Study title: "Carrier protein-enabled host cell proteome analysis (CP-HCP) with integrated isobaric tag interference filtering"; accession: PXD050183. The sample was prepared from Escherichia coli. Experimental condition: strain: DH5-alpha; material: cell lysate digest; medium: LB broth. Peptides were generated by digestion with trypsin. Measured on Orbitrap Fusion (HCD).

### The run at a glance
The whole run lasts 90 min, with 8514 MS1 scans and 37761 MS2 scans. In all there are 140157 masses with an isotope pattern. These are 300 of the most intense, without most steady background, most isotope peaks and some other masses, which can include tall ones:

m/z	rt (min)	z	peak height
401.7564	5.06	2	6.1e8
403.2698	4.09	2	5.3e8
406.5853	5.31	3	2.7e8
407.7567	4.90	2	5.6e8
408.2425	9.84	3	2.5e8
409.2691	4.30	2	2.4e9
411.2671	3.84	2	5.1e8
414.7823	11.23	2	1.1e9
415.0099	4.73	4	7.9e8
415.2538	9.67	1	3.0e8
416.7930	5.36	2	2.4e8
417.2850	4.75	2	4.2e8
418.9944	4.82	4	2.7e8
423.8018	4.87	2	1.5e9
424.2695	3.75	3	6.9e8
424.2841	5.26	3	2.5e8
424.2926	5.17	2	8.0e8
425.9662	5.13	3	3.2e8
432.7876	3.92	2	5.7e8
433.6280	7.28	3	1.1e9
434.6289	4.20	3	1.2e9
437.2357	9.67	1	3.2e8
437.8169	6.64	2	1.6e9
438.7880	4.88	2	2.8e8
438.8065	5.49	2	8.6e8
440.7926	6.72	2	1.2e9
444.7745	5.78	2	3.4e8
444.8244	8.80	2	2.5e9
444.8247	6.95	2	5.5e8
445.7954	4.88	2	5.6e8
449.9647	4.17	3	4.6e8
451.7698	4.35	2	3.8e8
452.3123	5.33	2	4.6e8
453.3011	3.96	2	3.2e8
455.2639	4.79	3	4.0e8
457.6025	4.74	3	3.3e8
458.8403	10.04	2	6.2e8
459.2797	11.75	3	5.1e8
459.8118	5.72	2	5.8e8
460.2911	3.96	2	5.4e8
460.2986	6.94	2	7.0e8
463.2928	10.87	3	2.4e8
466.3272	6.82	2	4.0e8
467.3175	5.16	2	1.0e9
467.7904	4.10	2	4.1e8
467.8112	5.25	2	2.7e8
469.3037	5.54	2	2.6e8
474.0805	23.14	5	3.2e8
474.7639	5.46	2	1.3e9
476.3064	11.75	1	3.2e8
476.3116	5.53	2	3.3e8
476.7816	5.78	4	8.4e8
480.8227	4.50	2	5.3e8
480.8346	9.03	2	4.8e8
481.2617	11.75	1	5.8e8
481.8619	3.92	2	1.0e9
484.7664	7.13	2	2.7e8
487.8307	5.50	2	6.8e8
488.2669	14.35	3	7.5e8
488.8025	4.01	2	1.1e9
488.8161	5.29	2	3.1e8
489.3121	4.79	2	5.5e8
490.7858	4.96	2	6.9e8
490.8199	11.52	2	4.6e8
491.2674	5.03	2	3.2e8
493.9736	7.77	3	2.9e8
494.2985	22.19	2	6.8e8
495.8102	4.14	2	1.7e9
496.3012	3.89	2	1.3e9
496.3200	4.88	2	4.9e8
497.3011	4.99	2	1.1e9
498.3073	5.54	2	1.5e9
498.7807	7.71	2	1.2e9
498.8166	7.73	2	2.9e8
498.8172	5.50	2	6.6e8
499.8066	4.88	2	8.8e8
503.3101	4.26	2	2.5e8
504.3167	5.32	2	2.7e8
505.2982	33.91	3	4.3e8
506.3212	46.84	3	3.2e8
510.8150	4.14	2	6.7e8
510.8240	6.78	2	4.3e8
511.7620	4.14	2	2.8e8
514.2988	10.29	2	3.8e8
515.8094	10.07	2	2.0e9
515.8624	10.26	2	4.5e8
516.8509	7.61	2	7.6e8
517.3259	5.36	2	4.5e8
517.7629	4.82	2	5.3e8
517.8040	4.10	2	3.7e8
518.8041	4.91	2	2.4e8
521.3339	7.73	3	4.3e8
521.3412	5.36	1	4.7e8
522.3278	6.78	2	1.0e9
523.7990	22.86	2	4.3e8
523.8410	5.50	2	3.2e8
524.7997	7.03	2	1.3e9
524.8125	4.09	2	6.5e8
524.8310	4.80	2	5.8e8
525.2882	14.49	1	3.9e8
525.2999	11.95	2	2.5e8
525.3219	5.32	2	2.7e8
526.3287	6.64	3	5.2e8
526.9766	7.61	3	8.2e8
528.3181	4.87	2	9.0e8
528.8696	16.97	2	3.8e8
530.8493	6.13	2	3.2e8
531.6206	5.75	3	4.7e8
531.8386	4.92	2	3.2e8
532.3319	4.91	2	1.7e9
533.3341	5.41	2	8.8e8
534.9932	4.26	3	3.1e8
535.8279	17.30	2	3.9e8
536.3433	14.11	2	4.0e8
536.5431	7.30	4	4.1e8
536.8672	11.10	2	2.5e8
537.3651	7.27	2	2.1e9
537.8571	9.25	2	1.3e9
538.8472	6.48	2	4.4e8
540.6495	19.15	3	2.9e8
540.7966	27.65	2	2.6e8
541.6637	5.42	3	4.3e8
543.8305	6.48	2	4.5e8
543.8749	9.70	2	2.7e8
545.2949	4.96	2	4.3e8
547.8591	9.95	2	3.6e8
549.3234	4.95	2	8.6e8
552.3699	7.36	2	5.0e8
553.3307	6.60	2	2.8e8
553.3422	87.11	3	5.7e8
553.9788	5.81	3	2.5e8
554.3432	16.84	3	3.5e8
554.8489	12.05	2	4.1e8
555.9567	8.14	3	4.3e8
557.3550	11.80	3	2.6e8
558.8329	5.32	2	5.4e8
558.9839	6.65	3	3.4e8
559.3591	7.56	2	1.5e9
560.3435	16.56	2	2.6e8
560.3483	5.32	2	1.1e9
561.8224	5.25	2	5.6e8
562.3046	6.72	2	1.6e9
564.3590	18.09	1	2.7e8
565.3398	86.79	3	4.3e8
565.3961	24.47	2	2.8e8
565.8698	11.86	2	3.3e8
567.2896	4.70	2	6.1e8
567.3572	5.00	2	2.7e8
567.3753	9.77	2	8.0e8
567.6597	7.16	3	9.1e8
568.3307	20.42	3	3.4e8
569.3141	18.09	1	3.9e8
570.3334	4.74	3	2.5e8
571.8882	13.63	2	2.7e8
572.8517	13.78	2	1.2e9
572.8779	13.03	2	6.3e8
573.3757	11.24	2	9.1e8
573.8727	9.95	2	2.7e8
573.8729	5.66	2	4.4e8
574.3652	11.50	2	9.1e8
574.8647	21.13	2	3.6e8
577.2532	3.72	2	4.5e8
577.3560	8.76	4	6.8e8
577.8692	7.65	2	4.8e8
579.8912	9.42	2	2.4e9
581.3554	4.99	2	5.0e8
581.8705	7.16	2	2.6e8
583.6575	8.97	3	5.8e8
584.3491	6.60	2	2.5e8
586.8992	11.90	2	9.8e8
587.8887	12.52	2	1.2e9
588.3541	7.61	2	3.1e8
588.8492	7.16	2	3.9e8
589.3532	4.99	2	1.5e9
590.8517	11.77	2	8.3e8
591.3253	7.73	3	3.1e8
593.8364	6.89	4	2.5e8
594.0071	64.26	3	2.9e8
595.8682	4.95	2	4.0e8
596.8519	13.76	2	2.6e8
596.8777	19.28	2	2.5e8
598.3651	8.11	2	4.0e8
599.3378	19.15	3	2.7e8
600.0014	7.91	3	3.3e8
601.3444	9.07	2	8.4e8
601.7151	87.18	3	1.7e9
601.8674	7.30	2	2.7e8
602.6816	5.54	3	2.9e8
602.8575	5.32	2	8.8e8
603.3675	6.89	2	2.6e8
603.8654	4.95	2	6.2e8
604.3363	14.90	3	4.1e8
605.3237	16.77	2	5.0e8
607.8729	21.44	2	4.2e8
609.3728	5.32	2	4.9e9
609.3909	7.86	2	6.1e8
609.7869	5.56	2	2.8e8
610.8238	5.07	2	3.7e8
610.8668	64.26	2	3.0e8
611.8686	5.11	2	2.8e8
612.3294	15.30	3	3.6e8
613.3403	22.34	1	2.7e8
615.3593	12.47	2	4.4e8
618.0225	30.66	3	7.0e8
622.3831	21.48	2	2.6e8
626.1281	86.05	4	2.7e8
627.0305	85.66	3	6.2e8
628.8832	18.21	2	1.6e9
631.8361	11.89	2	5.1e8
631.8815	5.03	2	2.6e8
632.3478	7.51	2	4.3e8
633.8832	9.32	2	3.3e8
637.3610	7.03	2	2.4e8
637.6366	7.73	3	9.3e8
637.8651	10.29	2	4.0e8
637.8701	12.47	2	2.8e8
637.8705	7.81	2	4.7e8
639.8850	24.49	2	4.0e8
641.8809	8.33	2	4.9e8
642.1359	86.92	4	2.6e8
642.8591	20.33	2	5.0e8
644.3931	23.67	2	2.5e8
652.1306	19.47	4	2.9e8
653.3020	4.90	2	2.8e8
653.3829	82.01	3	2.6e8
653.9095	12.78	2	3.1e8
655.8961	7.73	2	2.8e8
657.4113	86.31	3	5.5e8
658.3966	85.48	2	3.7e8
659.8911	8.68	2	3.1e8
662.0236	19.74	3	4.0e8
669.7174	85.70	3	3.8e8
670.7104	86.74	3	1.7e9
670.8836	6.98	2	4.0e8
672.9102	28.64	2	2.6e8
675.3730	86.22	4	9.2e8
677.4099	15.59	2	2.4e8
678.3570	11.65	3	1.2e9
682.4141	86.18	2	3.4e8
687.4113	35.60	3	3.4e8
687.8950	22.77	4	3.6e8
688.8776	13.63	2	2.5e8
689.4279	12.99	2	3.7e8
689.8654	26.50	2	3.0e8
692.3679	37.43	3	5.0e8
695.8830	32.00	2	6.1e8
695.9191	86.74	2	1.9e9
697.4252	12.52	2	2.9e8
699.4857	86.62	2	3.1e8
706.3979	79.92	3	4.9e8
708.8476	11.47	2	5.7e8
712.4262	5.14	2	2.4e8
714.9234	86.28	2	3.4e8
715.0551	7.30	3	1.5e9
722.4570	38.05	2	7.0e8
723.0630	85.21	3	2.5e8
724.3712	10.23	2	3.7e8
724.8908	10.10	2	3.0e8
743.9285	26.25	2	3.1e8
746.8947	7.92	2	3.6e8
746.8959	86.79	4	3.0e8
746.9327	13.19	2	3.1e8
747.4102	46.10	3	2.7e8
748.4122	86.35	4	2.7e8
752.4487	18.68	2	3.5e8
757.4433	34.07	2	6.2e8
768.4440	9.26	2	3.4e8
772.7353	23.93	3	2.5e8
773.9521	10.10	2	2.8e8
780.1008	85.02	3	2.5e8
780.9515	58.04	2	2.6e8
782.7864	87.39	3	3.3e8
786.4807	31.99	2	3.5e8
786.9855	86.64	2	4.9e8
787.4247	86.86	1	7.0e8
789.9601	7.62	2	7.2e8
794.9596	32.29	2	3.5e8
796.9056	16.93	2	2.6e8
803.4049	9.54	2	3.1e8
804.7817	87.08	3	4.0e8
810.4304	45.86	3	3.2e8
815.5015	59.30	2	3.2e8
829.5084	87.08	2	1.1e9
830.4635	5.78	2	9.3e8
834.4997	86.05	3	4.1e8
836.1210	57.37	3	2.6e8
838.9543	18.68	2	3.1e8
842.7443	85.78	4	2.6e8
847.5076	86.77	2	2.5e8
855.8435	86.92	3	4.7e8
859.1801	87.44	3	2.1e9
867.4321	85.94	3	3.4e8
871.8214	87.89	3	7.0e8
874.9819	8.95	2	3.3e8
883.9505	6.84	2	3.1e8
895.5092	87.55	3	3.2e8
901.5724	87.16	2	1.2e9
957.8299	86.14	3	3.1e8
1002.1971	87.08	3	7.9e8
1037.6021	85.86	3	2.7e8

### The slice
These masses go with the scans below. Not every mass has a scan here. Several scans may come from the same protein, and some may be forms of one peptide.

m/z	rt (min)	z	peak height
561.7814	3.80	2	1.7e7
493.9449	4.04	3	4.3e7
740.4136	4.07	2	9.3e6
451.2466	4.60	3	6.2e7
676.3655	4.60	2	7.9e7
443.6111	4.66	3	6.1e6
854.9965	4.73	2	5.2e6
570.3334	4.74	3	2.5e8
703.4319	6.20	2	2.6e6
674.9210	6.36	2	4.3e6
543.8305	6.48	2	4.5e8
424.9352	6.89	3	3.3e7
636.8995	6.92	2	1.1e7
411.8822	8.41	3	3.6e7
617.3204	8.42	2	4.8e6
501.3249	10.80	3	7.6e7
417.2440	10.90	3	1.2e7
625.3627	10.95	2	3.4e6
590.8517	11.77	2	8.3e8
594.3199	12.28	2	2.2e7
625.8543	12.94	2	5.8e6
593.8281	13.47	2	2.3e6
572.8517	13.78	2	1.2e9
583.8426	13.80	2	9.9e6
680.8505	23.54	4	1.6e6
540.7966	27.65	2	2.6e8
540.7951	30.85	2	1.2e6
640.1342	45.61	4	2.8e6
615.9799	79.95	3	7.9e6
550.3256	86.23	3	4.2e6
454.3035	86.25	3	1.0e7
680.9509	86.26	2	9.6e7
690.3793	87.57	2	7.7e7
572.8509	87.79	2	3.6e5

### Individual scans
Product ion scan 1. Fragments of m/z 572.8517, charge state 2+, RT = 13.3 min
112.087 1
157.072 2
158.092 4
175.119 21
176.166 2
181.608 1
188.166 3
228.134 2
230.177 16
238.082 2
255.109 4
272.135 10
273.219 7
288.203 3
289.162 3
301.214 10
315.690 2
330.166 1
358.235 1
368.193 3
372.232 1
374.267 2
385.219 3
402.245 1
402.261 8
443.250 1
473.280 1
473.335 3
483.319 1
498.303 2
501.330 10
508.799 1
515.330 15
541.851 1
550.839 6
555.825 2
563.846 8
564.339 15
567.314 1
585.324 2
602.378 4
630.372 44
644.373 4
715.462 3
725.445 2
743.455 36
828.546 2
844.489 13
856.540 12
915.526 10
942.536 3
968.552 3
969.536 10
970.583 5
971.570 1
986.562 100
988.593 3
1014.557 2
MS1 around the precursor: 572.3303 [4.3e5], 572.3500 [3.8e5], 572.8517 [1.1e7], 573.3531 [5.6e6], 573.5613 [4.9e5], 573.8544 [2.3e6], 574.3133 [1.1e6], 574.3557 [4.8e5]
Leading candidate: (tmt)-ATVELLNR
Conf.: 99%
Annotation: 175.12: y_1 | 289.16: y_2 | 402.25: y_3 | 515.33: y_4 | 644.37: y_5 | 844.49: y_7 | 402.26: b_2 | 501.33: b_3 | 630.37: b_4 | 743.46: b_5 | 856.54: b_6 | 970.58: b_7 | 158.09: y_1-NH3 | 272.14: y_2-NH3 | 385.22: y_3-NH3 | 498.30: y_4-NH3 | 483.32: b_3-H2O | 725.45: b_5-H2O | 374.27: a_2 | 473.34: a_3 | 715.46: a_5 | 828.55: a_6 | 563.85: prec-H2O 2+ | 564.34: prec-NH3 2+ | 228.13: int(LN) | 330.17: int(TVE) | 443.25: int(TVEL) | 112.09: imm(R-NH3)

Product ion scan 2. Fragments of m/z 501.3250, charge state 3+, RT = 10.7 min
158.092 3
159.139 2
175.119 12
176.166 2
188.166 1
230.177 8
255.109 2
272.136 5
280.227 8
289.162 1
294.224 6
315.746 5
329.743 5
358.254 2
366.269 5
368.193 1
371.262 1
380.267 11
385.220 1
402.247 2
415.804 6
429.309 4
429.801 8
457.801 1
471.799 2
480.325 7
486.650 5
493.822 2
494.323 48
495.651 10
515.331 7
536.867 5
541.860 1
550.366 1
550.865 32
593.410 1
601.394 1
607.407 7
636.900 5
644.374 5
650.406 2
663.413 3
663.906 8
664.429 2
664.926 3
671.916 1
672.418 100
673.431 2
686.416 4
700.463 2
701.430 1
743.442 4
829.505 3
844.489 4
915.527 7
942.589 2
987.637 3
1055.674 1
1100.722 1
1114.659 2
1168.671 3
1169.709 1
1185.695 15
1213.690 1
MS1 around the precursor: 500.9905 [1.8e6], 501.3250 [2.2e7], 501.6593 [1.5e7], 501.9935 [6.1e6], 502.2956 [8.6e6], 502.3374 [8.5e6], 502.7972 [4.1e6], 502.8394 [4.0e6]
Against scan 1, the neutral mass is about 357.26 Da heavier. Recurring here: that scan's y_1, y_2, y_3, y_4, y_5 and y_7. Moved by the same mass: scan 1's b_4 to 987.64 (b_5 here), b_5 to 1100.72 (b_6 here).
Leading candidate: (tmt)-K(tmt)ATVELLNR
Conf.: 99%
Annotation: 175.12: y_1 | 289.16: y_2 | 402.25: y_3 | 515.33: y_4 | 644.37: y_5 | 743.44: y_6 | 844.49: y_7 | 915.53: y_8 | 294.22: b_1 2+ | 329.74: b_2 2+ | 380.27: b_3 2+ | 429.80: b_4 2+ | 987.64: b_5 | 494.32: b_5 2+ | 1100.72: b_6 | 550.87: b_6 2+ | 607.41: b_7 2+ | 664.43: b_8 2+ | 158.09: y_1-NH3 | 272.14: y_2-NH3 | 385.22: y_3-NH3 | 371.26: b_3-H2O 2+ | 541.86: b_6-H2O 2+ | 495.65: prec-NH3 3+ | 664.93: b_8 2+ 13C

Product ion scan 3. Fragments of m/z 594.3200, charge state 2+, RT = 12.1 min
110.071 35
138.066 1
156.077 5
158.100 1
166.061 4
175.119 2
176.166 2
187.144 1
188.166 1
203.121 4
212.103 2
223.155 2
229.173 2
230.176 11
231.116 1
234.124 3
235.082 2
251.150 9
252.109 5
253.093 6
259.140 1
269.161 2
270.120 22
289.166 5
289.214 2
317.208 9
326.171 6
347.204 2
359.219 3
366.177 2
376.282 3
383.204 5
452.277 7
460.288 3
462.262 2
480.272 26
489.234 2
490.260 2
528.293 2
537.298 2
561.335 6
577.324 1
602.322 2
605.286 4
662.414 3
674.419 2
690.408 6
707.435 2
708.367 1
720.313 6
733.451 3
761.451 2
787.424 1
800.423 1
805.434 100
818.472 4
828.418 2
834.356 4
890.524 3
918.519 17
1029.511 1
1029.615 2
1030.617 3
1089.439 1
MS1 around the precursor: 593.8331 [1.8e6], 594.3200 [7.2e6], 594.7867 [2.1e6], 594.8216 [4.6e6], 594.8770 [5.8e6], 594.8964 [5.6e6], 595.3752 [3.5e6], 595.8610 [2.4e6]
Leading candidate: (tmt)-SYPLDIHN
Conf.: 99%
Annotation: 270.12: y_2 | 383.20: y_3 | 708.37: y_6 | 317.21: b_1 | 480.27: b_2 | 577.32: b_3 | 690.41: b_4 | 805.43: b_5 | 918.52: b_6 | 528.29: b_7 2+ | 252.11: y_2-H2O | 253.09: y_2-NH3 | 366.18: y_3-NH3 | 462.26: b_2-H2O | 787.42: b_5-H2O | 289.21: a_1 | 452.28: a_2 | 662.41: a_4 | 890.52: a_6 | 223.16: int(IH-CO) | 251.15: int(IH) | 326.17: int(PLD) | 489.23: int(YPLD) | 110.07: imm(H)

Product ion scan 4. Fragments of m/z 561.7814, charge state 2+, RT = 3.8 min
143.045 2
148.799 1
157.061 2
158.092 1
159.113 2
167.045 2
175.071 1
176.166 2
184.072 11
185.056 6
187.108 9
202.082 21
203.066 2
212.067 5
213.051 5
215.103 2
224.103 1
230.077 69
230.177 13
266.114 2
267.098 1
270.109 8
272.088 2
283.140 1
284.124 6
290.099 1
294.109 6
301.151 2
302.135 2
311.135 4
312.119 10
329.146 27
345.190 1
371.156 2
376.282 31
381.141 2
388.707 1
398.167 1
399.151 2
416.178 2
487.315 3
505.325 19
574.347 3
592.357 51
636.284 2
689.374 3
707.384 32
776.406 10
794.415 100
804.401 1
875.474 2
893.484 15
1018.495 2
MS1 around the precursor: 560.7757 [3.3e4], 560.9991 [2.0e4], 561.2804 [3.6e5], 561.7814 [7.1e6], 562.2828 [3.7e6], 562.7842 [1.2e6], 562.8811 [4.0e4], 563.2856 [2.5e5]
Leading candidate: NDVSDSEK(tmt)
Conf.: 99%
Annotation: 376.28: y_1 | 505.33: y_2 | 592.36: y_3 | 707.38: y_4 | 794.42: y_5 | 893.48: y_6 | 230.08: b_2 | 329.15: b_3 | 416.18: b_4 | 487.32: y_2-H2O | 574.35: y_3-H2O | 689.37: y_4-H2O | 345.19: y_4-H2O 2+ | 776.41: y_5-H2O | 388.71: y_5-H2O 2+ | 875.47: y_6-H2O | 212.07: b_2-H2O | 213.05: b_2-NH3 | 311.14: b_3-H2O | 312.12: b_3-NH3 | 398.17: b_4-H2O | 399.15: b_4-NH3 | 202.08: a_2 | 301.15: a_3 | 159.11: int(VS-CO) | 175.07: int(SD-CO) | 185.06: int(SD-H2O) | 187.11: int(VS) | 203.07: int(SD) | 215.10: int(DV) | 272.09: int(SDS-H2O) | 284.12: int(DVS-H2O) | 290.10: int(SDS) | 302.14: int(DVS)

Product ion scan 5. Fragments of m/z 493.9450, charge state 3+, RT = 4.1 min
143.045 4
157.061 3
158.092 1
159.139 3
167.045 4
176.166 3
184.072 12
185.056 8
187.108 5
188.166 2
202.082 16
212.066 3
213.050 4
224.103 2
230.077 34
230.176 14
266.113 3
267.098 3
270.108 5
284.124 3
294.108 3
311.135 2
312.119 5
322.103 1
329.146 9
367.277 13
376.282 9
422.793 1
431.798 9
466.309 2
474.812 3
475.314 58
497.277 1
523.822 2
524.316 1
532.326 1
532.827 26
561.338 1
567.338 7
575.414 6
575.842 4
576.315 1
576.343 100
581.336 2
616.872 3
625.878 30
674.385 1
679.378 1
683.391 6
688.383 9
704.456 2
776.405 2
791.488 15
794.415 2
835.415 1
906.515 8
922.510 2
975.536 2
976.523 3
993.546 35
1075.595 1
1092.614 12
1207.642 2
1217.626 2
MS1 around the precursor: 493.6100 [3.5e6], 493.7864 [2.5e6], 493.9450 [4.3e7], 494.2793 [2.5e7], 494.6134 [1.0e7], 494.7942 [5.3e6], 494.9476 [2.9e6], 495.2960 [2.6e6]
Against scan 4, the neutral mass is about 357.26 Da heavier. Recurring here: that scan's b_2, b_3 and y_1.
Leading candidate: NDVSDSEK(tmt)K(tmt)
Conf.: 99%
Annotation: 376.28: y_1 | 367.28: y_2 2+ | 431.80: y_3 2+ | 475.31: y_4 2+ | 532.83: y_5 2+ | 576.34: y_6 2+ | 625.88: y_7 2+ | 683.39: y_8 2+ | 230.08: b_2 | 329.15: b_3 | 422.79: y_3-H2O 2+ | 466.31: y_4-H2O 2+ | 523.82: y_5-H2O 2+ | 524.32: y_5-NH3 2+ | 567.34: y_6-H2O 2+ | 616.87: y_7-H2O 2+ | 674.39: y_8-H2O 2+ | 212.07: b_2-H2O | 213.05: b_2-NH3 | 311.14: b_3-H2O | 312.12: b_3-NH3 | 202.08: a_2

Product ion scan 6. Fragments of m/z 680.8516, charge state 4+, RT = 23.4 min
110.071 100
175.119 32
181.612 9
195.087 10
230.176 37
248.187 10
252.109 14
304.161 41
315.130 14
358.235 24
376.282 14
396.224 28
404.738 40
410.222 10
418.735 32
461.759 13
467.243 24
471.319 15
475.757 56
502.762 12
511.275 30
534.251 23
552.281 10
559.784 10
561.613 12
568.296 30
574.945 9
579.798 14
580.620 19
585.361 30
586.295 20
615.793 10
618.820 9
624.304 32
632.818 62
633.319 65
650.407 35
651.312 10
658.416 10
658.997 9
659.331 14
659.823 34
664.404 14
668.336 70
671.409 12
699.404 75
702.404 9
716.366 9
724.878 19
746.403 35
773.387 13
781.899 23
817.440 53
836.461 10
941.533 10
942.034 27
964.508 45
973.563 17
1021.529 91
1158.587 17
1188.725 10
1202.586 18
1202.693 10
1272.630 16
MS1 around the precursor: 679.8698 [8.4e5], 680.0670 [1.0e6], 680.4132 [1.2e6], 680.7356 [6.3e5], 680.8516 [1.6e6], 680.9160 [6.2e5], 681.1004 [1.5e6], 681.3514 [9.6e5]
Leading candidate: (tmt)-QINNHNANEAINHGFALVTEER
Conf.: 99%
Annotation: 175.12: y_1 | 304.16: y_2 | 534.25: y_4 | 633.32: y_5 | 746.40: y_6 | 817.44: y_7 | 964.51: y_8 | 1158.59: y_10 | 579.80: y_10 2+ | 1272.63: y_11 | 358.24: b_1 | 471.32: b_2 | 585.36: b_3 | 699.40: b_4 | 836.46: b_5 | 418.74: b_5 2+ | 475.76: b_6 2+ | 1021.53: b_7 | 511.28: b_7 2+ | 568.30: b_8 2+ | 632.82: b_9 2+ | 668.34: b_10 2+ | 724.88: b_11 2+ | 781.90: b_12 2+ | 586.30: b_14 3+ | 659.00: b_16 3+ | 410.22: b_5-NH3 2+ | 467.24: b_6-NH3 2+ | 502.76: b_7-NH3 2+ | 559.78: b_8-NH3 2+ | 624.30: b_9-NH3 2+ | 659.33: b_10-H2O 2+ | 659.82: b_10-NH3 2+ | 716.37: b_11-NH3 2+ | 773.39: b_12-NH3 2+ | 671.41: a_4 | 195.09: int(HG) | 252.11: int(NH) | 315.13: int(ANE) | 110.07: imm(H)

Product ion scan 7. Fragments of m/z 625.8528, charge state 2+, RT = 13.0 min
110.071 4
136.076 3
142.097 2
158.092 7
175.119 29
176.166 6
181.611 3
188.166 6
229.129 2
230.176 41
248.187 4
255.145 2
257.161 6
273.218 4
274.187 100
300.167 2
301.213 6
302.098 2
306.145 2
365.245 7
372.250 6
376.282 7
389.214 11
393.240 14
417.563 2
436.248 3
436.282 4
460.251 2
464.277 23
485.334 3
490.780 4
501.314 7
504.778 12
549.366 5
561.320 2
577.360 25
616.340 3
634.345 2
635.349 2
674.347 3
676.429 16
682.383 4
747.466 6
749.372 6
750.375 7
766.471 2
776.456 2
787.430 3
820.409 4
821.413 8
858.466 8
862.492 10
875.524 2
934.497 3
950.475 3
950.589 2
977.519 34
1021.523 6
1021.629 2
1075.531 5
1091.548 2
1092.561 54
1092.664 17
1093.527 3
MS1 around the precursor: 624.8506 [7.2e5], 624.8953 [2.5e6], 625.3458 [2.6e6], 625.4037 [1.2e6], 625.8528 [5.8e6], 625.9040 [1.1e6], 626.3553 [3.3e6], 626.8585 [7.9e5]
Leading candidate: (tmt)-YAIVAN(deam)DVR
Conf.: 99%
Annotation: 175.12: y_1 | 274.19: y_2 | 389.21: y_3 | 674.35: y_6 | 787.43: y_7 | 858.47: y_8 | 393.24: b_1 | 464.28: b_2 | 577.36: b_3 | 676.43: b_4 | 747.47: b_5 | 862.49: b_6 | 977.52: b_7 | 158.09: y_1-NH3 | 257.16: y_2-NH3 | 365.25: a_1 | 436.28: a_2 | 549.37: a_3 | 302.10: int(AN(deam)D) | 136.08: imm(Y)

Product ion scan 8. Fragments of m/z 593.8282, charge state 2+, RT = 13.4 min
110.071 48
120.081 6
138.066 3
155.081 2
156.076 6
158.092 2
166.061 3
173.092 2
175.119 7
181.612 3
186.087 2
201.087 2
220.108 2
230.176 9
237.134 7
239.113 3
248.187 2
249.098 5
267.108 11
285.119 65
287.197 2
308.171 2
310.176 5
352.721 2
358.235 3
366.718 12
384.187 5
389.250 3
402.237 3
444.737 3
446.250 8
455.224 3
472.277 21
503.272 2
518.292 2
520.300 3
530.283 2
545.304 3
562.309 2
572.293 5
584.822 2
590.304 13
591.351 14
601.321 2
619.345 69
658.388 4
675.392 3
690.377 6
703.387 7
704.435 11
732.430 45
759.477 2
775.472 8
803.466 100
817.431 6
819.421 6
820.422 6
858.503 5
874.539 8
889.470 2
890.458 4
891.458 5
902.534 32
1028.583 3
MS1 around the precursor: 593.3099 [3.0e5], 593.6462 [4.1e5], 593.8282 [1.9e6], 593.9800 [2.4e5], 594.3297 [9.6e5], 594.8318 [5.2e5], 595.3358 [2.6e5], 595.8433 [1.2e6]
Leading candidate: (tmt)-GANFIAVHE
Conf.: 99%
Annotation: 285.12: y_2 | 384.19: y_3 | 455.22: y_4 | 287.20: b_1 | 358.24: b_2 | 472.28: b_3 | 619.35: b_4 | 732.43: b_5 | 803.47: b_6 | 902.53: b_7 | 520.30: b_8 2+ | 267.11: y_2-H2O | 601.32: b_4-H2O | 591.35: a_4 | 704.44: a_5 | 775.47: a_6 | 874.54: a_7 | 584.82: prec-H2O 2+ | 158.09: int(AN-CO) | 186.09: int(AN) | 237.13: int(VH) | 308.17: int(AVH) | 110.07: imm(H) | 120.08: imm(F)

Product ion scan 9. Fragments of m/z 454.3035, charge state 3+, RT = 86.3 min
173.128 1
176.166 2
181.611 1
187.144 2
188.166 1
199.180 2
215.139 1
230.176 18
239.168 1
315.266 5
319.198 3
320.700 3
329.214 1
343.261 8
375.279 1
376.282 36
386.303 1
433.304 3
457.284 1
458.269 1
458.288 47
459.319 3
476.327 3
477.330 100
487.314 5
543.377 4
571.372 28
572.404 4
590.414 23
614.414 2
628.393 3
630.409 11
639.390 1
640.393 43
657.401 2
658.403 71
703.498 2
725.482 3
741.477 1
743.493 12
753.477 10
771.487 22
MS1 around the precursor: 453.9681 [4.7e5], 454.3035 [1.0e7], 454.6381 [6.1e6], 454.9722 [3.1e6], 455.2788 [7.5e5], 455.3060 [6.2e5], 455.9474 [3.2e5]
Leading candidate: (tmt)-IDLSLITK(tmt)
Conf.: 99%
Annotation: 376.28: y_1 | 477.33: y_2 | 239.17: y_2 2+ | 590.41: y_3 | 703.50: y_4 | 343.26: b_1 | 458.29: b_2 | 571.37: b_3 | 658.40: b_4 | 771.49: b_5 | 459.32: y_2-H2O | 572.40: y_3-H2O | 640.39: b_4-H2O | 753.48: b_5-H2O | 315.27: a_1 | 543.38: a_3 | 630.41: a_4 | 743.49: a_5

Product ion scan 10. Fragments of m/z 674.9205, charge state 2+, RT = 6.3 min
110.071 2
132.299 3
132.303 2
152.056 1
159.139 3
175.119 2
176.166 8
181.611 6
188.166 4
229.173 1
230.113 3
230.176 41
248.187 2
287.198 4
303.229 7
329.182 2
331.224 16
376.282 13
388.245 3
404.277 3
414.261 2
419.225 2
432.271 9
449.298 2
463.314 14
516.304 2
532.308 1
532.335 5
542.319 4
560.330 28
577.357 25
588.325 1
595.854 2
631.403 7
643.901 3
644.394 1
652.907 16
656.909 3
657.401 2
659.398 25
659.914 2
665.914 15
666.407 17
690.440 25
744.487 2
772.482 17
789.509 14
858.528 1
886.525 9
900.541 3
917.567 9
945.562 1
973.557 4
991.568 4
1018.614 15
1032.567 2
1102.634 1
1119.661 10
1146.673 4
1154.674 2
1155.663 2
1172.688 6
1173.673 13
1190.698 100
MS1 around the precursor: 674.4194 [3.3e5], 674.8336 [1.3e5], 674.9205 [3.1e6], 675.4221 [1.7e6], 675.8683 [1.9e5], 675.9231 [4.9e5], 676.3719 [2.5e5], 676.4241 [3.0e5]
Leading candidate: (tmt)-TTQVINSK(tmt)
Conf.: 99%
Annotation: 376.28: y_1 | 463.31: y_2 | 577.36: y_3 | 690.44: y_4 | 789.51: y_5 | 917.57: y_6 | 1018.61: y_7 | 331.22: b_1 | 432.27: b_2 | 560.33: b_3 | 659.40: b_4 | 772.48: b_5 | 886.53: b_6 | 973.56: b_7 | 900.54: y_6-NH3 | 414.26: b_2-H2O | 542.32: b_3-H2O | 303.23: a_1 | 404.28: a_2 | 532.34: a_3 | 631.40: a_4 | 744.49: a_5 | 858.53: a_6 | 945.56: a_7 | 665.91: prec-H2O 2+ | 666.41: prec-NH3 2+ | 230.11: int(TQ)

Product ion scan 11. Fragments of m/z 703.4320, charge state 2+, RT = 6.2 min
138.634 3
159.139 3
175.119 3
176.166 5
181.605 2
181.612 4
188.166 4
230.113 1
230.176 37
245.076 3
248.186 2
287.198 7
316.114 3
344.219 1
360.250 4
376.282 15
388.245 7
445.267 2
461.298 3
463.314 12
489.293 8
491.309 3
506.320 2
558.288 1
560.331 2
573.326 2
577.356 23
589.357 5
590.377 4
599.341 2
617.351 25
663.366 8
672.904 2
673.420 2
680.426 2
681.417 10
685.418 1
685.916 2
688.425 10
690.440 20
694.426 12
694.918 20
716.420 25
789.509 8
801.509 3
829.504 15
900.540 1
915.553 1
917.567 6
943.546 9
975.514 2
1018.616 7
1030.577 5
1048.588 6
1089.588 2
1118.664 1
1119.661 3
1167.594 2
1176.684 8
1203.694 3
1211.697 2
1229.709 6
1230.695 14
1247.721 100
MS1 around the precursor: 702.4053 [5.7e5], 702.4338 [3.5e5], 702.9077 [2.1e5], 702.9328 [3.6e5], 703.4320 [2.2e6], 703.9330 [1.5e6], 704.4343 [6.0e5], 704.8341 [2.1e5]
Against scan 10, the neutral mass is about 57.02 Da heavier. Shared peaks include scan 10's y_1, y_2, y_3, y_4, y_5, y_6 and y_7. Moved by the same mass: that scan's b_1 to 388.25 (b_2 here), b_2 to 489.29 (b_3 here), b_3 to 617.35 (b_4 here), b_4 to 716.42 (b_5 here), b_5 to 829.50 (b_6 here).
Leading candidate: (tmt)-GTTQVINSK(tmt)
Conf.: 99%
Annotation: 376.28: y_1 | 463.31: y_2 | 577.36: y_3 | 690.44: y_4 | 789.51: y_5 | 917.57: y_6 | 1018.62: y_7 | 1119.66: y_8 | 560.33: y_8 2+ | 287.20: b_1 | 388.25: b_2 | 489.29: b_3 | 617.35: b_4 | 716.42: b_5 | 829.50: b_6 | 943.55: b_7 | 1030.58: b_8 | 673.42: y_4-NH3 | 900.54: y_6-NH3 | 599.34: b_4-H2O | 360.25: a_2 | 461.30: a_3 | 589.36: a_4 | 688.43: a_5 | 801.51: a_6 | 915.55: a_7 | 694.43: prec-H2O 2+ | 694.92: prec-NH3 2+ | 230.11: int(TQ)

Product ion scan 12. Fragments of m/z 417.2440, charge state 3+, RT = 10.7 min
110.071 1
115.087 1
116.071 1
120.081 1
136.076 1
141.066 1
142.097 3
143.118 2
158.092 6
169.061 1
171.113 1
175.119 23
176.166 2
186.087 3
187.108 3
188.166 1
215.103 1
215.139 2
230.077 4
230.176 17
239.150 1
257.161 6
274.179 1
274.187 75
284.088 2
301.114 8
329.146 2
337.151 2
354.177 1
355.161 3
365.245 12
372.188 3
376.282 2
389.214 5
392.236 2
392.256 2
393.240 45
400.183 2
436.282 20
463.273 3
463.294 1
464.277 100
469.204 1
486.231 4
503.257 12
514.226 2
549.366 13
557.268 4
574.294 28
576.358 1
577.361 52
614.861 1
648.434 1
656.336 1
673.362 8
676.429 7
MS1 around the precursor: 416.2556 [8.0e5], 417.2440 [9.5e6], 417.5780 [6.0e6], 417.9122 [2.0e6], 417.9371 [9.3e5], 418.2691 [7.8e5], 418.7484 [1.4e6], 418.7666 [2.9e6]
Against scan 7, the neutral mass is about 0.98 Da lighter. The peaks in common include scan 7's b_3, b_4, y_1, y_2 and y_3. Shifted by that mass: scan 7's y_6 to 673.36.
Leading candidate: (tmt)-YAIVANDVR
Conf.: 99%
Annotation: 175.12: y_1 | 274.19: y_2 | 389.21: y_3 | 503.26: y_4 | 574.29: y_5 | 673.36: y_6 | 577.36: b_3 | 676.43: b_4 | 158.09: y_1-NH3 | 257.16: y_2-NH3 | 372.19: y_3-NH3 | 486.23: y_4-NH3 | 557.27: y_5-NH3 | 656.34: y_6-NH3 | 143.12: int(VA-CO) | 171.11: int(VA) | 186.09: int(AN) | 187.11: int(DV-CO) | 215.10: int(DV) | 230.08: int(ND) | 301.11: int(AND) | 329.15: int(NDV) | 400.18: int(VAND) | 136.08: imm(Y)

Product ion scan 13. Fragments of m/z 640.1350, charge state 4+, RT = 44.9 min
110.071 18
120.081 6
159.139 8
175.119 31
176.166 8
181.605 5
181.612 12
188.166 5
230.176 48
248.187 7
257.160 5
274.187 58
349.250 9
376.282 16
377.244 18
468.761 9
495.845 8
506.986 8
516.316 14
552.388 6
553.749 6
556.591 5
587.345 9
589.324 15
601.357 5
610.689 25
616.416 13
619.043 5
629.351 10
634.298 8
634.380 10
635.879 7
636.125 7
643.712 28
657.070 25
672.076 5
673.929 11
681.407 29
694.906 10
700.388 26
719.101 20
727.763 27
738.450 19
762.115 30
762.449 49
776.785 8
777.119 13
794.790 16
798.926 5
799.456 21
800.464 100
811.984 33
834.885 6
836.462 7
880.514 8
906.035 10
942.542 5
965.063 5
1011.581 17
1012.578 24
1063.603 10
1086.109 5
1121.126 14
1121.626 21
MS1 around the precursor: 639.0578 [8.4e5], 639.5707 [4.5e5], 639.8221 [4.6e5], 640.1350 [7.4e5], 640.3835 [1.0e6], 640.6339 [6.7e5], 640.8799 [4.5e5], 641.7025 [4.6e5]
Leading candidate: (tmt)-FPDK(tmt)ENK(tmt)PGEVILEVR
Conf.: 99%
Annotation: 175.12: y_1 | 274.19: y_2 | 516.32: y_4 | 1011.58: y_9 | 657.07: y_13 3+ | 727.76: y_15 3+ | 377.24: b_1 | 589.32: b_3 | 610.69: b_10 3+ | 965.06: b_11 2+ | 643.71: b_11 3+ | 681.41: b_12 3+ | 719.10: b_13 3+ | 762.12: b_14 3+ | 257.16: y_2-NH3 | 349.25: a_1 | 635.88: prec-NH3 4+ | 601.36: int(K(tmt)EN) | 120.08: imm(F) | 636.13: prec-NH3 4+ 13C | 762.45: b_14 3+ 13C

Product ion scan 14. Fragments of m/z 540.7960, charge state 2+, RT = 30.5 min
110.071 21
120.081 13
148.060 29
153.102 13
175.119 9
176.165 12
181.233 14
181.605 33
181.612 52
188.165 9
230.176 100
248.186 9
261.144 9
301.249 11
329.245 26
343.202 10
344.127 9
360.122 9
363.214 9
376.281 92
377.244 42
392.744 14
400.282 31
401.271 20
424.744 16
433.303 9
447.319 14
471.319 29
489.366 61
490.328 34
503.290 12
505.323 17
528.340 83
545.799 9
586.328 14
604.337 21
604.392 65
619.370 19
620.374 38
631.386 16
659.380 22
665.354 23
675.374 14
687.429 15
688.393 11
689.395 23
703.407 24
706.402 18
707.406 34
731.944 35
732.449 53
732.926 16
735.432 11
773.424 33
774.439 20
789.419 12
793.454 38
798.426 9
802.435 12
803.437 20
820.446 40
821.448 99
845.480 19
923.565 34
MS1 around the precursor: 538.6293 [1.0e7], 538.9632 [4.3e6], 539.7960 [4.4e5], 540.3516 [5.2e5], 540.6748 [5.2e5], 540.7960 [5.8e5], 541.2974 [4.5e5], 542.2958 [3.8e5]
Leading candidate: (tmt)-FIESNIE
Conf.: 75%
Annotation: 148.06: y_1 | 261.14: y_2 | 377.24: b_1 | 490.33: b_2 | 619.37: b_3 | 706.40: b_4 | 820.45: b_5 | 688.39: b_4-H2O | 802.44: b_5-H2O | 120.08: imm(F)

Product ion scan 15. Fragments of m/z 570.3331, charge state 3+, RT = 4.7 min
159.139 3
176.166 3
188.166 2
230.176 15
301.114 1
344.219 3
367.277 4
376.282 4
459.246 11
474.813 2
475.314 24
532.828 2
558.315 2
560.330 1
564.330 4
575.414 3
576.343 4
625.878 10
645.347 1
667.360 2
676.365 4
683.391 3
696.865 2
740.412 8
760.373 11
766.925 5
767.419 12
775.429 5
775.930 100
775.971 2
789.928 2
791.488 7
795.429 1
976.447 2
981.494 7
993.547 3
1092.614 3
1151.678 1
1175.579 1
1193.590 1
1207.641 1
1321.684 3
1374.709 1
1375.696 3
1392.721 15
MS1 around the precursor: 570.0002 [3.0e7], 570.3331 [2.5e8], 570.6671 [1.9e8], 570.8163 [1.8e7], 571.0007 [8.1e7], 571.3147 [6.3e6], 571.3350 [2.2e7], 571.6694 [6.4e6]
Compared with scan 5, the neutral mass is about 229.16 Da heavier. Shared peaks include scan 5's y_1, y_2 2+, y_4 2+, y_5 2+, y_6 2+, y_7 2+ and y_8 2+. Shifted by that mass: scan 5's b_2 to 459.25, b_3 to 558.32.
Leading candidate: (tmt)-NDVSDSEK(tmt)K(tmt)
Conf.: 99%
Annotation: 376.28: y_1 | 367.28: y_2 2+ | 475.31: y_4 2+ | 532.83: y_5 2+ | 1151.68: y_6 | 576.34: y_6 2+ | 625.88: y_7 2+ | 683.39: y_8 2+ | 344.22: b_1 | 459.25: b_2 | 558.32: b_3 | 645.35: b_4 | 760.37: b_5 | 976.45: b_7 | 667.36: b_8 2+ | 564.33: prec-H2O 3+

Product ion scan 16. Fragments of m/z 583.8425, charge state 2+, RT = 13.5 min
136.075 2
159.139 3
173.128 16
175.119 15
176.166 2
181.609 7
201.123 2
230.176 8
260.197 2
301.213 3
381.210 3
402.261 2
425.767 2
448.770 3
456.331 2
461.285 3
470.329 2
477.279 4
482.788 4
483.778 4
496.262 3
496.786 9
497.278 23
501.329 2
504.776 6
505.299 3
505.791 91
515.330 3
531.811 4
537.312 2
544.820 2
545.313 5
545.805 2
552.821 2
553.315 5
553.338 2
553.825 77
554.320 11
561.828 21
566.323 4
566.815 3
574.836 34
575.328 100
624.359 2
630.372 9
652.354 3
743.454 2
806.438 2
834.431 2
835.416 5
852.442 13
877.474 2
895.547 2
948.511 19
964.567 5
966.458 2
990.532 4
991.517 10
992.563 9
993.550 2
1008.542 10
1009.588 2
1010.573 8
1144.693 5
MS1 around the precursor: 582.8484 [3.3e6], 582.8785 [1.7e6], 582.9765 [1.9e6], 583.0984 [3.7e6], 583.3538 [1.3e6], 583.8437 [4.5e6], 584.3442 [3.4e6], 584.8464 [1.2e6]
Leading candidate: (tmt)-ATVELLNR plus a sodium ion in place of a proton (+21.982 Da), site not determined
Conf.: 30%
Annotation: 175.12: y_1 | 515.33: y_4 | 301.21: b_1 | 402.26: b_2 | 501.33: b_3 | 652.35: b_4 | 992.56: b_7 | 624.36: a_4 | 964.57: a_7 | 574.84: prec-H2O 2+ | 575.33: prec-NH3 2+

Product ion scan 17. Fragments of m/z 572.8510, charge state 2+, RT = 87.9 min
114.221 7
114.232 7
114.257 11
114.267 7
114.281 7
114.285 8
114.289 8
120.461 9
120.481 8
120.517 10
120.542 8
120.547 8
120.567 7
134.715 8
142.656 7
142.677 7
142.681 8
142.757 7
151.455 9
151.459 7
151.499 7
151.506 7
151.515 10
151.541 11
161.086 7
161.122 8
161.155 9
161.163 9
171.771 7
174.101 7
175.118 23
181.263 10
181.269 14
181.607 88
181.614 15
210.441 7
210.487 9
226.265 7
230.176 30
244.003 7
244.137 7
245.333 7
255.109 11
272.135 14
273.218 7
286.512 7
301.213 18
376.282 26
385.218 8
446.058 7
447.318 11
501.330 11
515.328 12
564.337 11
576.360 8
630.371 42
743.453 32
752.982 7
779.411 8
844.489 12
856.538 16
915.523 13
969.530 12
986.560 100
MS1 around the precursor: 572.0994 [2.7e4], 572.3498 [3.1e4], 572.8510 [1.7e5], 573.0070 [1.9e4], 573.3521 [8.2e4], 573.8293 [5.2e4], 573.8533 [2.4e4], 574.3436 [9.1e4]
Same precursor as scan 1, but 75 min later. Shared peaks include scan 1's b_3, b_4, b_5, b_6, y_1, y_4 and y_7.
Leading candidate: (tmt)-ATVELLNR
Conf.: 98%
Annotation: 175.12: y_1 | 515.33: y_4 | 844.49: y_7 | 301.21: b_1 | 501.33: b_3 | 630.37: b_4 | 743.45: b_5 | 856.54: b_6 | 272.14: y_2-NH3 | 385.22: y_3-NH3 | 564.34: prec-NH3 2+

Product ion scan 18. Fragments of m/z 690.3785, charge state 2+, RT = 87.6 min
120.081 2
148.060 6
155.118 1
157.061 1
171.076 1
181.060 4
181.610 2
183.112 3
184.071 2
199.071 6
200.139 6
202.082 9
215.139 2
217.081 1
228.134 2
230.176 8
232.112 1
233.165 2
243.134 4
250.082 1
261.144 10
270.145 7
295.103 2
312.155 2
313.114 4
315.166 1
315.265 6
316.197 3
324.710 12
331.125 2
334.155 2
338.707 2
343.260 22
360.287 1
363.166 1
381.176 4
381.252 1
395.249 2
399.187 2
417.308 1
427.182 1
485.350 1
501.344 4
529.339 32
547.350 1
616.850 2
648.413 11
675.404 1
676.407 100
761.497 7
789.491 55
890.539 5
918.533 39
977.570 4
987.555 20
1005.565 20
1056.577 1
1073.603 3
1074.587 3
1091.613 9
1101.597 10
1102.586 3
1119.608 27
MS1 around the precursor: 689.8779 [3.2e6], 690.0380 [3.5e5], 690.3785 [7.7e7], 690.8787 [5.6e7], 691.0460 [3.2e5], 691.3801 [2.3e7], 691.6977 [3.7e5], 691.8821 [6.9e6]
Leading candidate: (tmt)-LWFIESNIE
Conf.: 99%
Annotation: 148.06: y_1 | 261.14: y_2 | 343.26: b_1 | 529.34: b_2 | 676.41: b_3 | 789.49: b_4 | 918.53: b_5 | 1005.57: b_6 | 1119.61: b_7 | 243.13: y_2-H2O | 987.56: b_6-H2O | 1101.60: b_7-H2O | 1102.59: b_7-NH3 | 315.27: a_1 | 501.34: a_2 | 648.41: a_3 | 761.50: a_4 | 890.54: a_5 | 977.57: a_6 | 1091.61: a_7 | 184.07: int(SN-H2O) | 199.07: int(ES-H2O) | 200.14: int(NI-CO) | 202.08: int(SN) | 217.08: int(ES) | 228.13: int(NI) | 313.11: int(ESN-H2O) | 315.17: int(SNI) | 331.13: int(ESN) | 334.16: int(WF) | 120.08: imm(F)

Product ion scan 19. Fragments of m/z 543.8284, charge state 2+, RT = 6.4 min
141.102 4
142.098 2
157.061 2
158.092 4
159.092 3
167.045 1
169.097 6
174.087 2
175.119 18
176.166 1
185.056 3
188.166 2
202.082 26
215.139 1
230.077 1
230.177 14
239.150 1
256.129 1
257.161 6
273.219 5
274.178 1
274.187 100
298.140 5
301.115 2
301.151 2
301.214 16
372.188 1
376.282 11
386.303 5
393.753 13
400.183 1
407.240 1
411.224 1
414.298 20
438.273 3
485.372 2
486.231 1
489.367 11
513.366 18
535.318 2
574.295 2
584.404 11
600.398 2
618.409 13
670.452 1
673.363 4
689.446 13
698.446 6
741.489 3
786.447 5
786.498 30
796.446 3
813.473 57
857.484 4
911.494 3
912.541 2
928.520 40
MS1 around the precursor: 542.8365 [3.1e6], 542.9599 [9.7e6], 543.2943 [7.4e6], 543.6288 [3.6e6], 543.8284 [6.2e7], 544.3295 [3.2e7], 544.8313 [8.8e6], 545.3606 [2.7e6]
Relative to scan 12, this peptide measures about 163.07 Da lighter. Recurring here: that scan's y_1, y_2, y_5 and y_6. Shifted by that mass: that scan's b_3 to 414.30 (b_2 here), b_4 to 513.37 (b_3 here).
Leading candidate: (tmt)-AIVANDVR
Conf.: 99%
Annotation: 175.12: y_1 | 274.19: y_2 | 574.30: y_5 | 673.36: y_6 | 786.45: y_7 | 301.21: b_1 | 414.30: b_2 | 513.37: b_3 | 584.40: b_4 | 698.45: b_5 | 813.47: b_6 | 912.54: b_7 | 158.09: y_1-NH3 | 257.16: y_2-NH3 | 372.19: y_3-NH3 | 486.23: y_4-NH3 | 796.45: b_6-NH3 | 273.22: a_1 | 386.30: a_2 | 485.37: a_3 | 670.45: a_5 | 535.32: prec-NH3 2+ | 202.08: int(ND-CO) | 230.08: int(ND) | 301.12: int(AND) | 400.18: int(VAND)

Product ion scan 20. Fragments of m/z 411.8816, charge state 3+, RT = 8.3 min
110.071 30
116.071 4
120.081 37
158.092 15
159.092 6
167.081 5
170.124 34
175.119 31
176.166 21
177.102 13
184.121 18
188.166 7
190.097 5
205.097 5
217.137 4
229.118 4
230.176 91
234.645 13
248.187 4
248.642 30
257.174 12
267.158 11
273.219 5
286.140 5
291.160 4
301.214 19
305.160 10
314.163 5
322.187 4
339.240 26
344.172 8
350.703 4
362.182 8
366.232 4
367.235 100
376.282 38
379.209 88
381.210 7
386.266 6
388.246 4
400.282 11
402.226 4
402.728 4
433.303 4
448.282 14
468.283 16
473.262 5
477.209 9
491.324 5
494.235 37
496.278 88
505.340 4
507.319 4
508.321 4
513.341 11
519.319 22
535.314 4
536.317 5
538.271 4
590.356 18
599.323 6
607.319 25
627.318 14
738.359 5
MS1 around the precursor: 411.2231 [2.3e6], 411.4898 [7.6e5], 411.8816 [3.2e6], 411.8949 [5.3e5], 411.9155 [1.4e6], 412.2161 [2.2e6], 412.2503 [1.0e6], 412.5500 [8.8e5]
Leading candidate: (tmt)-HEMLDGFR
Conf.: 99%
Annotation: 175.12: y_1 | 322.19: y_2 | 379.21: y_3 | 494.24: y_4 | 607.32: y_5 | 738.36: y_6 | 367.24: b_1 | 184.12: b_1 2+ | 496.28: b_2 | 248.64: b_2 2+ | 627.32: b_3 | 314.16: b_3 2+ | 158.09: y_1-NH3 | 305.16: y_2-NH3 | 362.18: y_3-NH3 | 477.21: y_4-NH3 | 339.24: a_1 | 468.28: a_2 | 599.32: a_3 | 177.10: int(GF-CO) | 205.10: int(GF) | 229.12: int(LD) | 286.14: int(LDG) | 110.07: imm(H) | 120.08: imm(F)

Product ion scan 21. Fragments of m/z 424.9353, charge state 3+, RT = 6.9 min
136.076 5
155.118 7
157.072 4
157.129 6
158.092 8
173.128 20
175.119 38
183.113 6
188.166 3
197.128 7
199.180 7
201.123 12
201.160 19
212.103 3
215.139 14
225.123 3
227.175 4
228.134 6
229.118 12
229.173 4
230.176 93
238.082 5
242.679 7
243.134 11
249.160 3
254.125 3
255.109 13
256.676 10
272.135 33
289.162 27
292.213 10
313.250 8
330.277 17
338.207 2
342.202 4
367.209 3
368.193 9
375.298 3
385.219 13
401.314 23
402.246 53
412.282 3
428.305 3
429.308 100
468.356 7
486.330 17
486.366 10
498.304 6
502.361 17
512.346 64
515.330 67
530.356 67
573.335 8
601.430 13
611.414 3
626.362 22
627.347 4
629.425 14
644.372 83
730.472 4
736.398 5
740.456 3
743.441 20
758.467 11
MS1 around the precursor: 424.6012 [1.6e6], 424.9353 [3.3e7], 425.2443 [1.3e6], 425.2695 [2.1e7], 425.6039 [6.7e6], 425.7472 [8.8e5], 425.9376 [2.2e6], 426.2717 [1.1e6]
Relative to scan 2, the neutral mass is about 229.17 Da lighter. The peaks in common include that scan's y_1, y_2, y_3, y_4, y_5 and y_6. Shifted by that mass: that scan's b_5 to 758.47.
Leading candidate: K(tmt)ATVELLNR
Conf.: 95%
Annotation: 175.12: y_1 | 289.16: y_2 | 402.25: y_3 | 515.33: y_4 | 644.37: y_5 | 743.44: y_6 | 629.43: b_4 | 758.47: b_5 | 158.09: y_1-NH3 | 272.14: y_2-NH3 | 385.22: y_3-NH3 | 498.30: y_4-NH3 | 626.36: y_5-H2O | 627.35: y_5-NH3 | 256.68: b_3-H2O 2+ | 611.41: b_4-H2O | 740.46: b_5-H2O | 173.13: int(TV-CO) | 183.11: int(TV-H2O) | 199.18: int(LL-CO) | 201.12: int(TV) | 215.14: int(EL-CO) | 225.12: int(EL-H2O) | 227.18: int(LL) | 228.13: int(LN) | 229.12: int(VE) | 243.13: int(EL) | 342.20: int(VEL)

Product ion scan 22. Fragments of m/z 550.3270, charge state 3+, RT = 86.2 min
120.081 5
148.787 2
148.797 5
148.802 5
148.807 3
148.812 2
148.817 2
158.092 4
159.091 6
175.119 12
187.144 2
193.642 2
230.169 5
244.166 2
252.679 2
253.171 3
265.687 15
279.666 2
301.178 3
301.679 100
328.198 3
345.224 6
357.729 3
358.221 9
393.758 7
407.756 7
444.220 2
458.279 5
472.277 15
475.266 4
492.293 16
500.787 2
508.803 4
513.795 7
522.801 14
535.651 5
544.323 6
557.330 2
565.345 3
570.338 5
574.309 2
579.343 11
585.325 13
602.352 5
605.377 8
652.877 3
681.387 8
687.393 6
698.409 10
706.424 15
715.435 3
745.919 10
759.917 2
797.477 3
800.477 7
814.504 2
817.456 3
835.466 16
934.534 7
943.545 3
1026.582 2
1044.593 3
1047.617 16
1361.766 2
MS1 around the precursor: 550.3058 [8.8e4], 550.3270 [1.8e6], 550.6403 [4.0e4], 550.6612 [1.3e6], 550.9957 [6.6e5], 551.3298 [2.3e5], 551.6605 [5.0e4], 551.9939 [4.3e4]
Leading candidate: (tmt)-RTDIVETLFGIR
Conf.: 99%
Annotation: 175.12: y_1 | 345.22: y_3 | 492.29: y_4 | 605.38: y_5 | 706.42: y_6 | 835.47: y_7 | 934.53: y_8 | 1047.62: y_9 | 193.64: b_1 2+ | 244.17: b_2 2+ | 602.35: b_3 | 301.68: b_3 2+ | 715.44: b_4 | 358.22: b_4 2+ | 814.50: b_5 | 407.76: b_5 2+ | 943.55: b_6 | 472.28: b_6 2+ | 1044.59: b_7 | 522.80: b_7 2+ | 579.34: b_8 2+ | 652.88: b_9 2+ | 1361.77: b_10 | 681.39: b_10 2+ | 158.09: y_1-NH3 | 328.20: y_3-NH3 | 475.27: y_4-NH3 | 817.46: y_7-H2O | 585.33: b_3-NH3 | 698.41: b_4-NH3 | 797.48: b_5-NH3 | 1026.58: b_7-H2O | 513.80: b_7-H2O 2+ | 570.34: b_8-H2O 2+ | 544.32: prec-H2O 3+ | 120.08: imm(F)

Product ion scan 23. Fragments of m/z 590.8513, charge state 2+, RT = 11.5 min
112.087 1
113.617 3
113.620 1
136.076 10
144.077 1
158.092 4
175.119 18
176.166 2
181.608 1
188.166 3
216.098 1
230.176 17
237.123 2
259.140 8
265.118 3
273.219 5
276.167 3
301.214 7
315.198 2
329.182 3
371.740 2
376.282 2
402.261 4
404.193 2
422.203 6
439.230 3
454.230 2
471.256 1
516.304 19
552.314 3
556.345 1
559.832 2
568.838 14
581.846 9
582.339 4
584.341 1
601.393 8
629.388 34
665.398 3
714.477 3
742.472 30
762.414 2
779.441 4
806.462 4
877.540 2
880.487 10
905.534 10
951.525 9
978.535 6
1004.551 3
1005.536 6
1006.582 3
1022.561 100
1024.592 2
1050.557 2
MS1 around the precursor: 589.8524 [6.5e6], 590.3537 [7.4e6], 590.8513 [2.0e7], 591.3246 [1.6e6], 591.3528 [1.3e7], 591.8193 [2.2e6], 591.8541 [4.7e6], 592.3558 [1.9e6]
Leading candidate: (tmt)-ATNLLYTR
Conf.: 99%
Annotation: 175.12: y_1 | 276.17: y_2 | 439.23: y_3 | 552.31: y_4 | 665.40: y_5 | 779.44: y_6 | 880.49: y_7 | 516.30: b_3 | 629.39: b_4 | 742.47: b_5 | 905.53: b_6 | 1006.58: b_7 | 158.09: y_1-NH3 | 259.14: y_2-NH3 | 422.20: y_3-NH3 | 762.41: y_6-NH3 | 877.54: a_6 | 581.85: prec-H2O 2+ | 582.34: prec-NH3 2+ | 216.10: int(TN) | 237.12: int(YT-CO) | 265.12: int(YT) | 329.18: int(TNL) | 112.09: imm(R-NH3) | 136.08: imm(Y)

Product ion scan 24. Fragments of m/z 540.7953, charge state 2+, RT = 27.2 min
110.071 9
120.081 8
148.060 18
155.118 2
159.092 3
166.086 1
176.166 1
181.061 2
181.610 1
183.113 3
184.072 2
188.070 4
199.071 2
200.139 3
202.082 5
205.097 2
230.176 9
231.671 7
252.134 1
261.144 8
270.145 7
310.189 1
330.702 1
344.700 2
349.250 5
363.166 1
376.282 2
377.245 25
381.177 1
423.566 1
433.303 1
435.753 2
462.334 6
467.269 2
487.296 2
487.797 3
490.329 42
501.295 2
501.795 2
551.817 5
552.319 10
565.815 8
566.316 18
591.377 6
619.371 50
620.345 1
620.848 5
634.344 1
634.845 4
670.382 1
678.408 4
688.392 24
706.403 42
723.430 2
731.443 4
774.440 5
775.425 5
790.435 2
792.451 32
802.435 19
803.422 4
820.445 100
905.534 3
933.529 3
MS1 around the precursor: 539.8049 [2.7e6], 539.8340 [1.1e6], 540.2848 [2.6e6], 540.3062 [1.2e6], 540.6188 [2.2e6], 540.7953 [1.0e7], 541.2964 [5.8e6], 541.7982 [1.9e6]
Relative to scan 18, this peptide measures about 299.17 Da lighter. Shared peaks include scan 18's y_1 and y_2. Moved by the same mass: scan 18's b_3 to 377.25 (b_1 here), b_4 to 490.33 (b_2 here), b_5 to 619.37 (b_3 here), b_6 to 706.40 (b_4 here), b_7 to 820.45 (b_5 here).
Leading candidate: (tmt)-FIESNIE
Conf.: 98%
Annotation: 148.06: y_1 | 261.14: y_2 | 377.25: b_1 | 490.33: b_2 | 619.37: b_3 | 706.40: b_4 | 820.45: b_5 | 933.53: b_6 | 688.39: b_4-H2O | 802.44: b_5-H2O | 803.42: b_5-NH3 | 349.25: a_1 | 462.33: a_2 | 591.38: a_3 | 678.41: a_4 | 792.45: a_5 | 905.53: a_6 | 184.07: int(SN-H2O) | 202.08: int(SN) | 120.08: imm(F)

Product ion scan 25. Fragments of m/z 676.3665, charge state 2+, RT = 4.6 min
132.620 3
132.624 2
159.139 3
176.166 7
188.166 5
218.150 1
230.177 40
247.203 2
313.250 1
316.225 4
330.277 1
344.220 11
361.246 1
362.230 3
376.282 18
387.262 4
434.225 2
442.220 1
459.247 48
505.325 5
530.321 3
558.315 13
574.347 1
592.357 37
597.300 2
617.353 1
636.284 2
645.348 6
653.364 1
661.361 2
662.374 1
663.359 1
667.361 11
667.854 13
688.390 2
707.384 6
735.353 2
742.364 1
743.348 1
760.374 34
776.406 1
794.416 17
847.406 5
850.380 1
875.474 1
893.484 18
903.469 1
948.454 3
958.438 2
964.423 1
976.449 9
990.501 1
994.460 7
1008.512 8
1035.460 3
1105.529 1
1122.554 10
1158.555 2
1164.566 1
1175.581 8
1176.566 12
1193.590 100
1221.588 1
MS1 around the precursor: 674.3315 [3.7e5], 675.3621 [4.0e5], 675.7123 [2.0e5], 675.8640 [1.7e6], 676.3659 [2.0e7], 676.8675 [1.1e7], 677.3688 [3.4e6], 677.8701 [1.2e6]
Against scan 4, the neutral mass is about 229.17 Da heavier. Recurring here: that scan's y_1, y_2, y_3, y_4, y_5 and y_6. Shifted by that mass: that scan's b_2 to 459.25, b_3 to 558.32, b_4 to 645.35.
Leading candidate: (tmt)-NDVSDSEK(tmt)
Conf.: 99%
Annotation: 376.28: y_1 | 505.33: y_2 | 592.36: y_3 | 707.38: y_4 | 794.42: y_5 | 893.48: y_6 | 1008.51: y_7 | 344.22: b_1 | 459.25: b_2 | 558.32: b_3 | 645.35: b_4 | 760.37: b_5 | 847.41: b_6 | 976.45: b_7 | 574.35: y_3-H2O | 776.41: y_5-H2O | 875.47: y_6-H2O | 990.50: y_7-H2O | 442.22: b_2-NH3 | 742.36: b_5-H2O | 743.35: b_5-NH3 | 958.44: b_7-H2O | 316.23: a_1 | 530.32: a_3 | 617.35: a_4 | 948.45: a_7 | 667.36: prec-H2O 2+ | 667.85: prec-NH3 2+

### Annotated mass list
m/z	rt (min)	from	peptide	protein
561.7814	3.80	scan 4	NDVSDSEK(tmt)	dps
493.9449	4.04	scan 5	NDVSDSEK(tmt)K(tmt)	dps
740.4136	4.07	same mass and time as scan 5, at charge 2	NDVSDSEK(tmt)K(tmt)	dps
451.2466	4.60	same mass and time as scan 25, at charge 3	(tmt)-NDVSDSEK(tmt)	dps
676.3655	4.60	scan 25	(tmt)-NDVSDSEK(tmt)	dps
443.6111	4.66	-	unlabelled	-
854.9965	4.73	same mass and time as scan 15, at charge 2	(tmt)-NDVSDSEK(tmt)K(tmt)	dps
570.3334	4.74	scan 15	(tmt)-NDVSDSEK(tmt)K(tmt)	dps
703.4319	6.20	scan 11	(tmt)-GTTQVINSK(tmt)	dps
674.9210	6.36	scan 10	(tmt)-TTQVINSK(tmt)	dps
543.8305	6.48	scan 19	(tmt)-AIVANDVR	dps
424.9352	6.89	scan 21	K(tmt)ATVELLNR	dps
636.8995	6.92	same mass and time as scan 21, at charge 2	K(tmt)ATVELLNR	dps
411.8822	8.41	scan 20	(tmt)-HEMLDGFR	dps
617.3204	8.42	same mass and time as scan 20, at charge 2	(tmt)-HEMLDGFR	dps
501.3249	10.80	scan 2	(tmt)-K(tmt)ATVELLNR	dps
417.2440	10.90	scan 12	(tmt)-YAIVANDVR	dps
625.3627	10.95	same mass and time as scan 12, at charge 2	(tmt)-YAIVANDVR	dps
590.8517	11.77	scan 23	(tmt)-ATNLLYTR	dps
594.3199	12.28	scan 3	(tmt)-SYPLDIHN	dps
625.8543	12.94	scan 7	(tmt)-YAIVAN(deam)DVR	dps
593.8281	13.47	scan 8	(tmt)-GANFIAVHE	dps
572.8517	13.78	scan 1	(tmt)-ATVELLNR	dps
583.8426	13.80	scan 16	(tmt)-ATVELLNR and a sodium ion in place of a proton (+21.982 Da), position not fixed by the fragments (only a guess)	dps, if the peptide is right
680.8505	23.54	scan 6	(tmt)-QINNHNANEAINHGFALVTEER	mglA
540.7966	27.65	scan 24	(tmt)-FIESNIE	dps
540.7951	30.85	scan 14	(tmt)-FIESNIE (uncertain)	dps, if the peptide is right
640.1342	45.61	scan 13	(tmt)-FPDK(tmt)ENK(tmt)PGEVILEVR	mglA
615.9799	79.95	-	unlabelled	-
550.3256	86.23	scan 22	(tmt)-RTDIVETLFGIR	mglA
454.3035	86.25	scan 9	(tmt)-IDLSLITK(tmt)	dps
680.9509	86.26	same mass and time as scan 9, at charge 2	(tmt)-IDLSLITK(tmt)	dps
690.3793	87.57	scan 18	(tmt)-LWFIESNIE	dps
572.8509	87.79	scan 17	(tmt)-ATVELLNR	dps

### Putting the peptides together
- Scans 1, 2, 3, 4, 5, 7, 8, 9, 10, 11, 12, 15, 17, 18, 19, 20, 21, 23, 24 and 25: 15 peptides of DNA protection during starvation protein (dps, P0ABT3). These scans cover residues 11-35, 41-48, 56-70, 93-101, 106-113, 125-133 and 159-167 of its 167 residues. Scans 14 and 16 may belong here too.
- Scans 6, 13 and 22: 3 peptides of Galactose/methyl galactoside import ATP-binding protein MglA (mglA, P0AAG8). These scans cover residues 254-269, 302-313 and 326-347 of its 506 residues.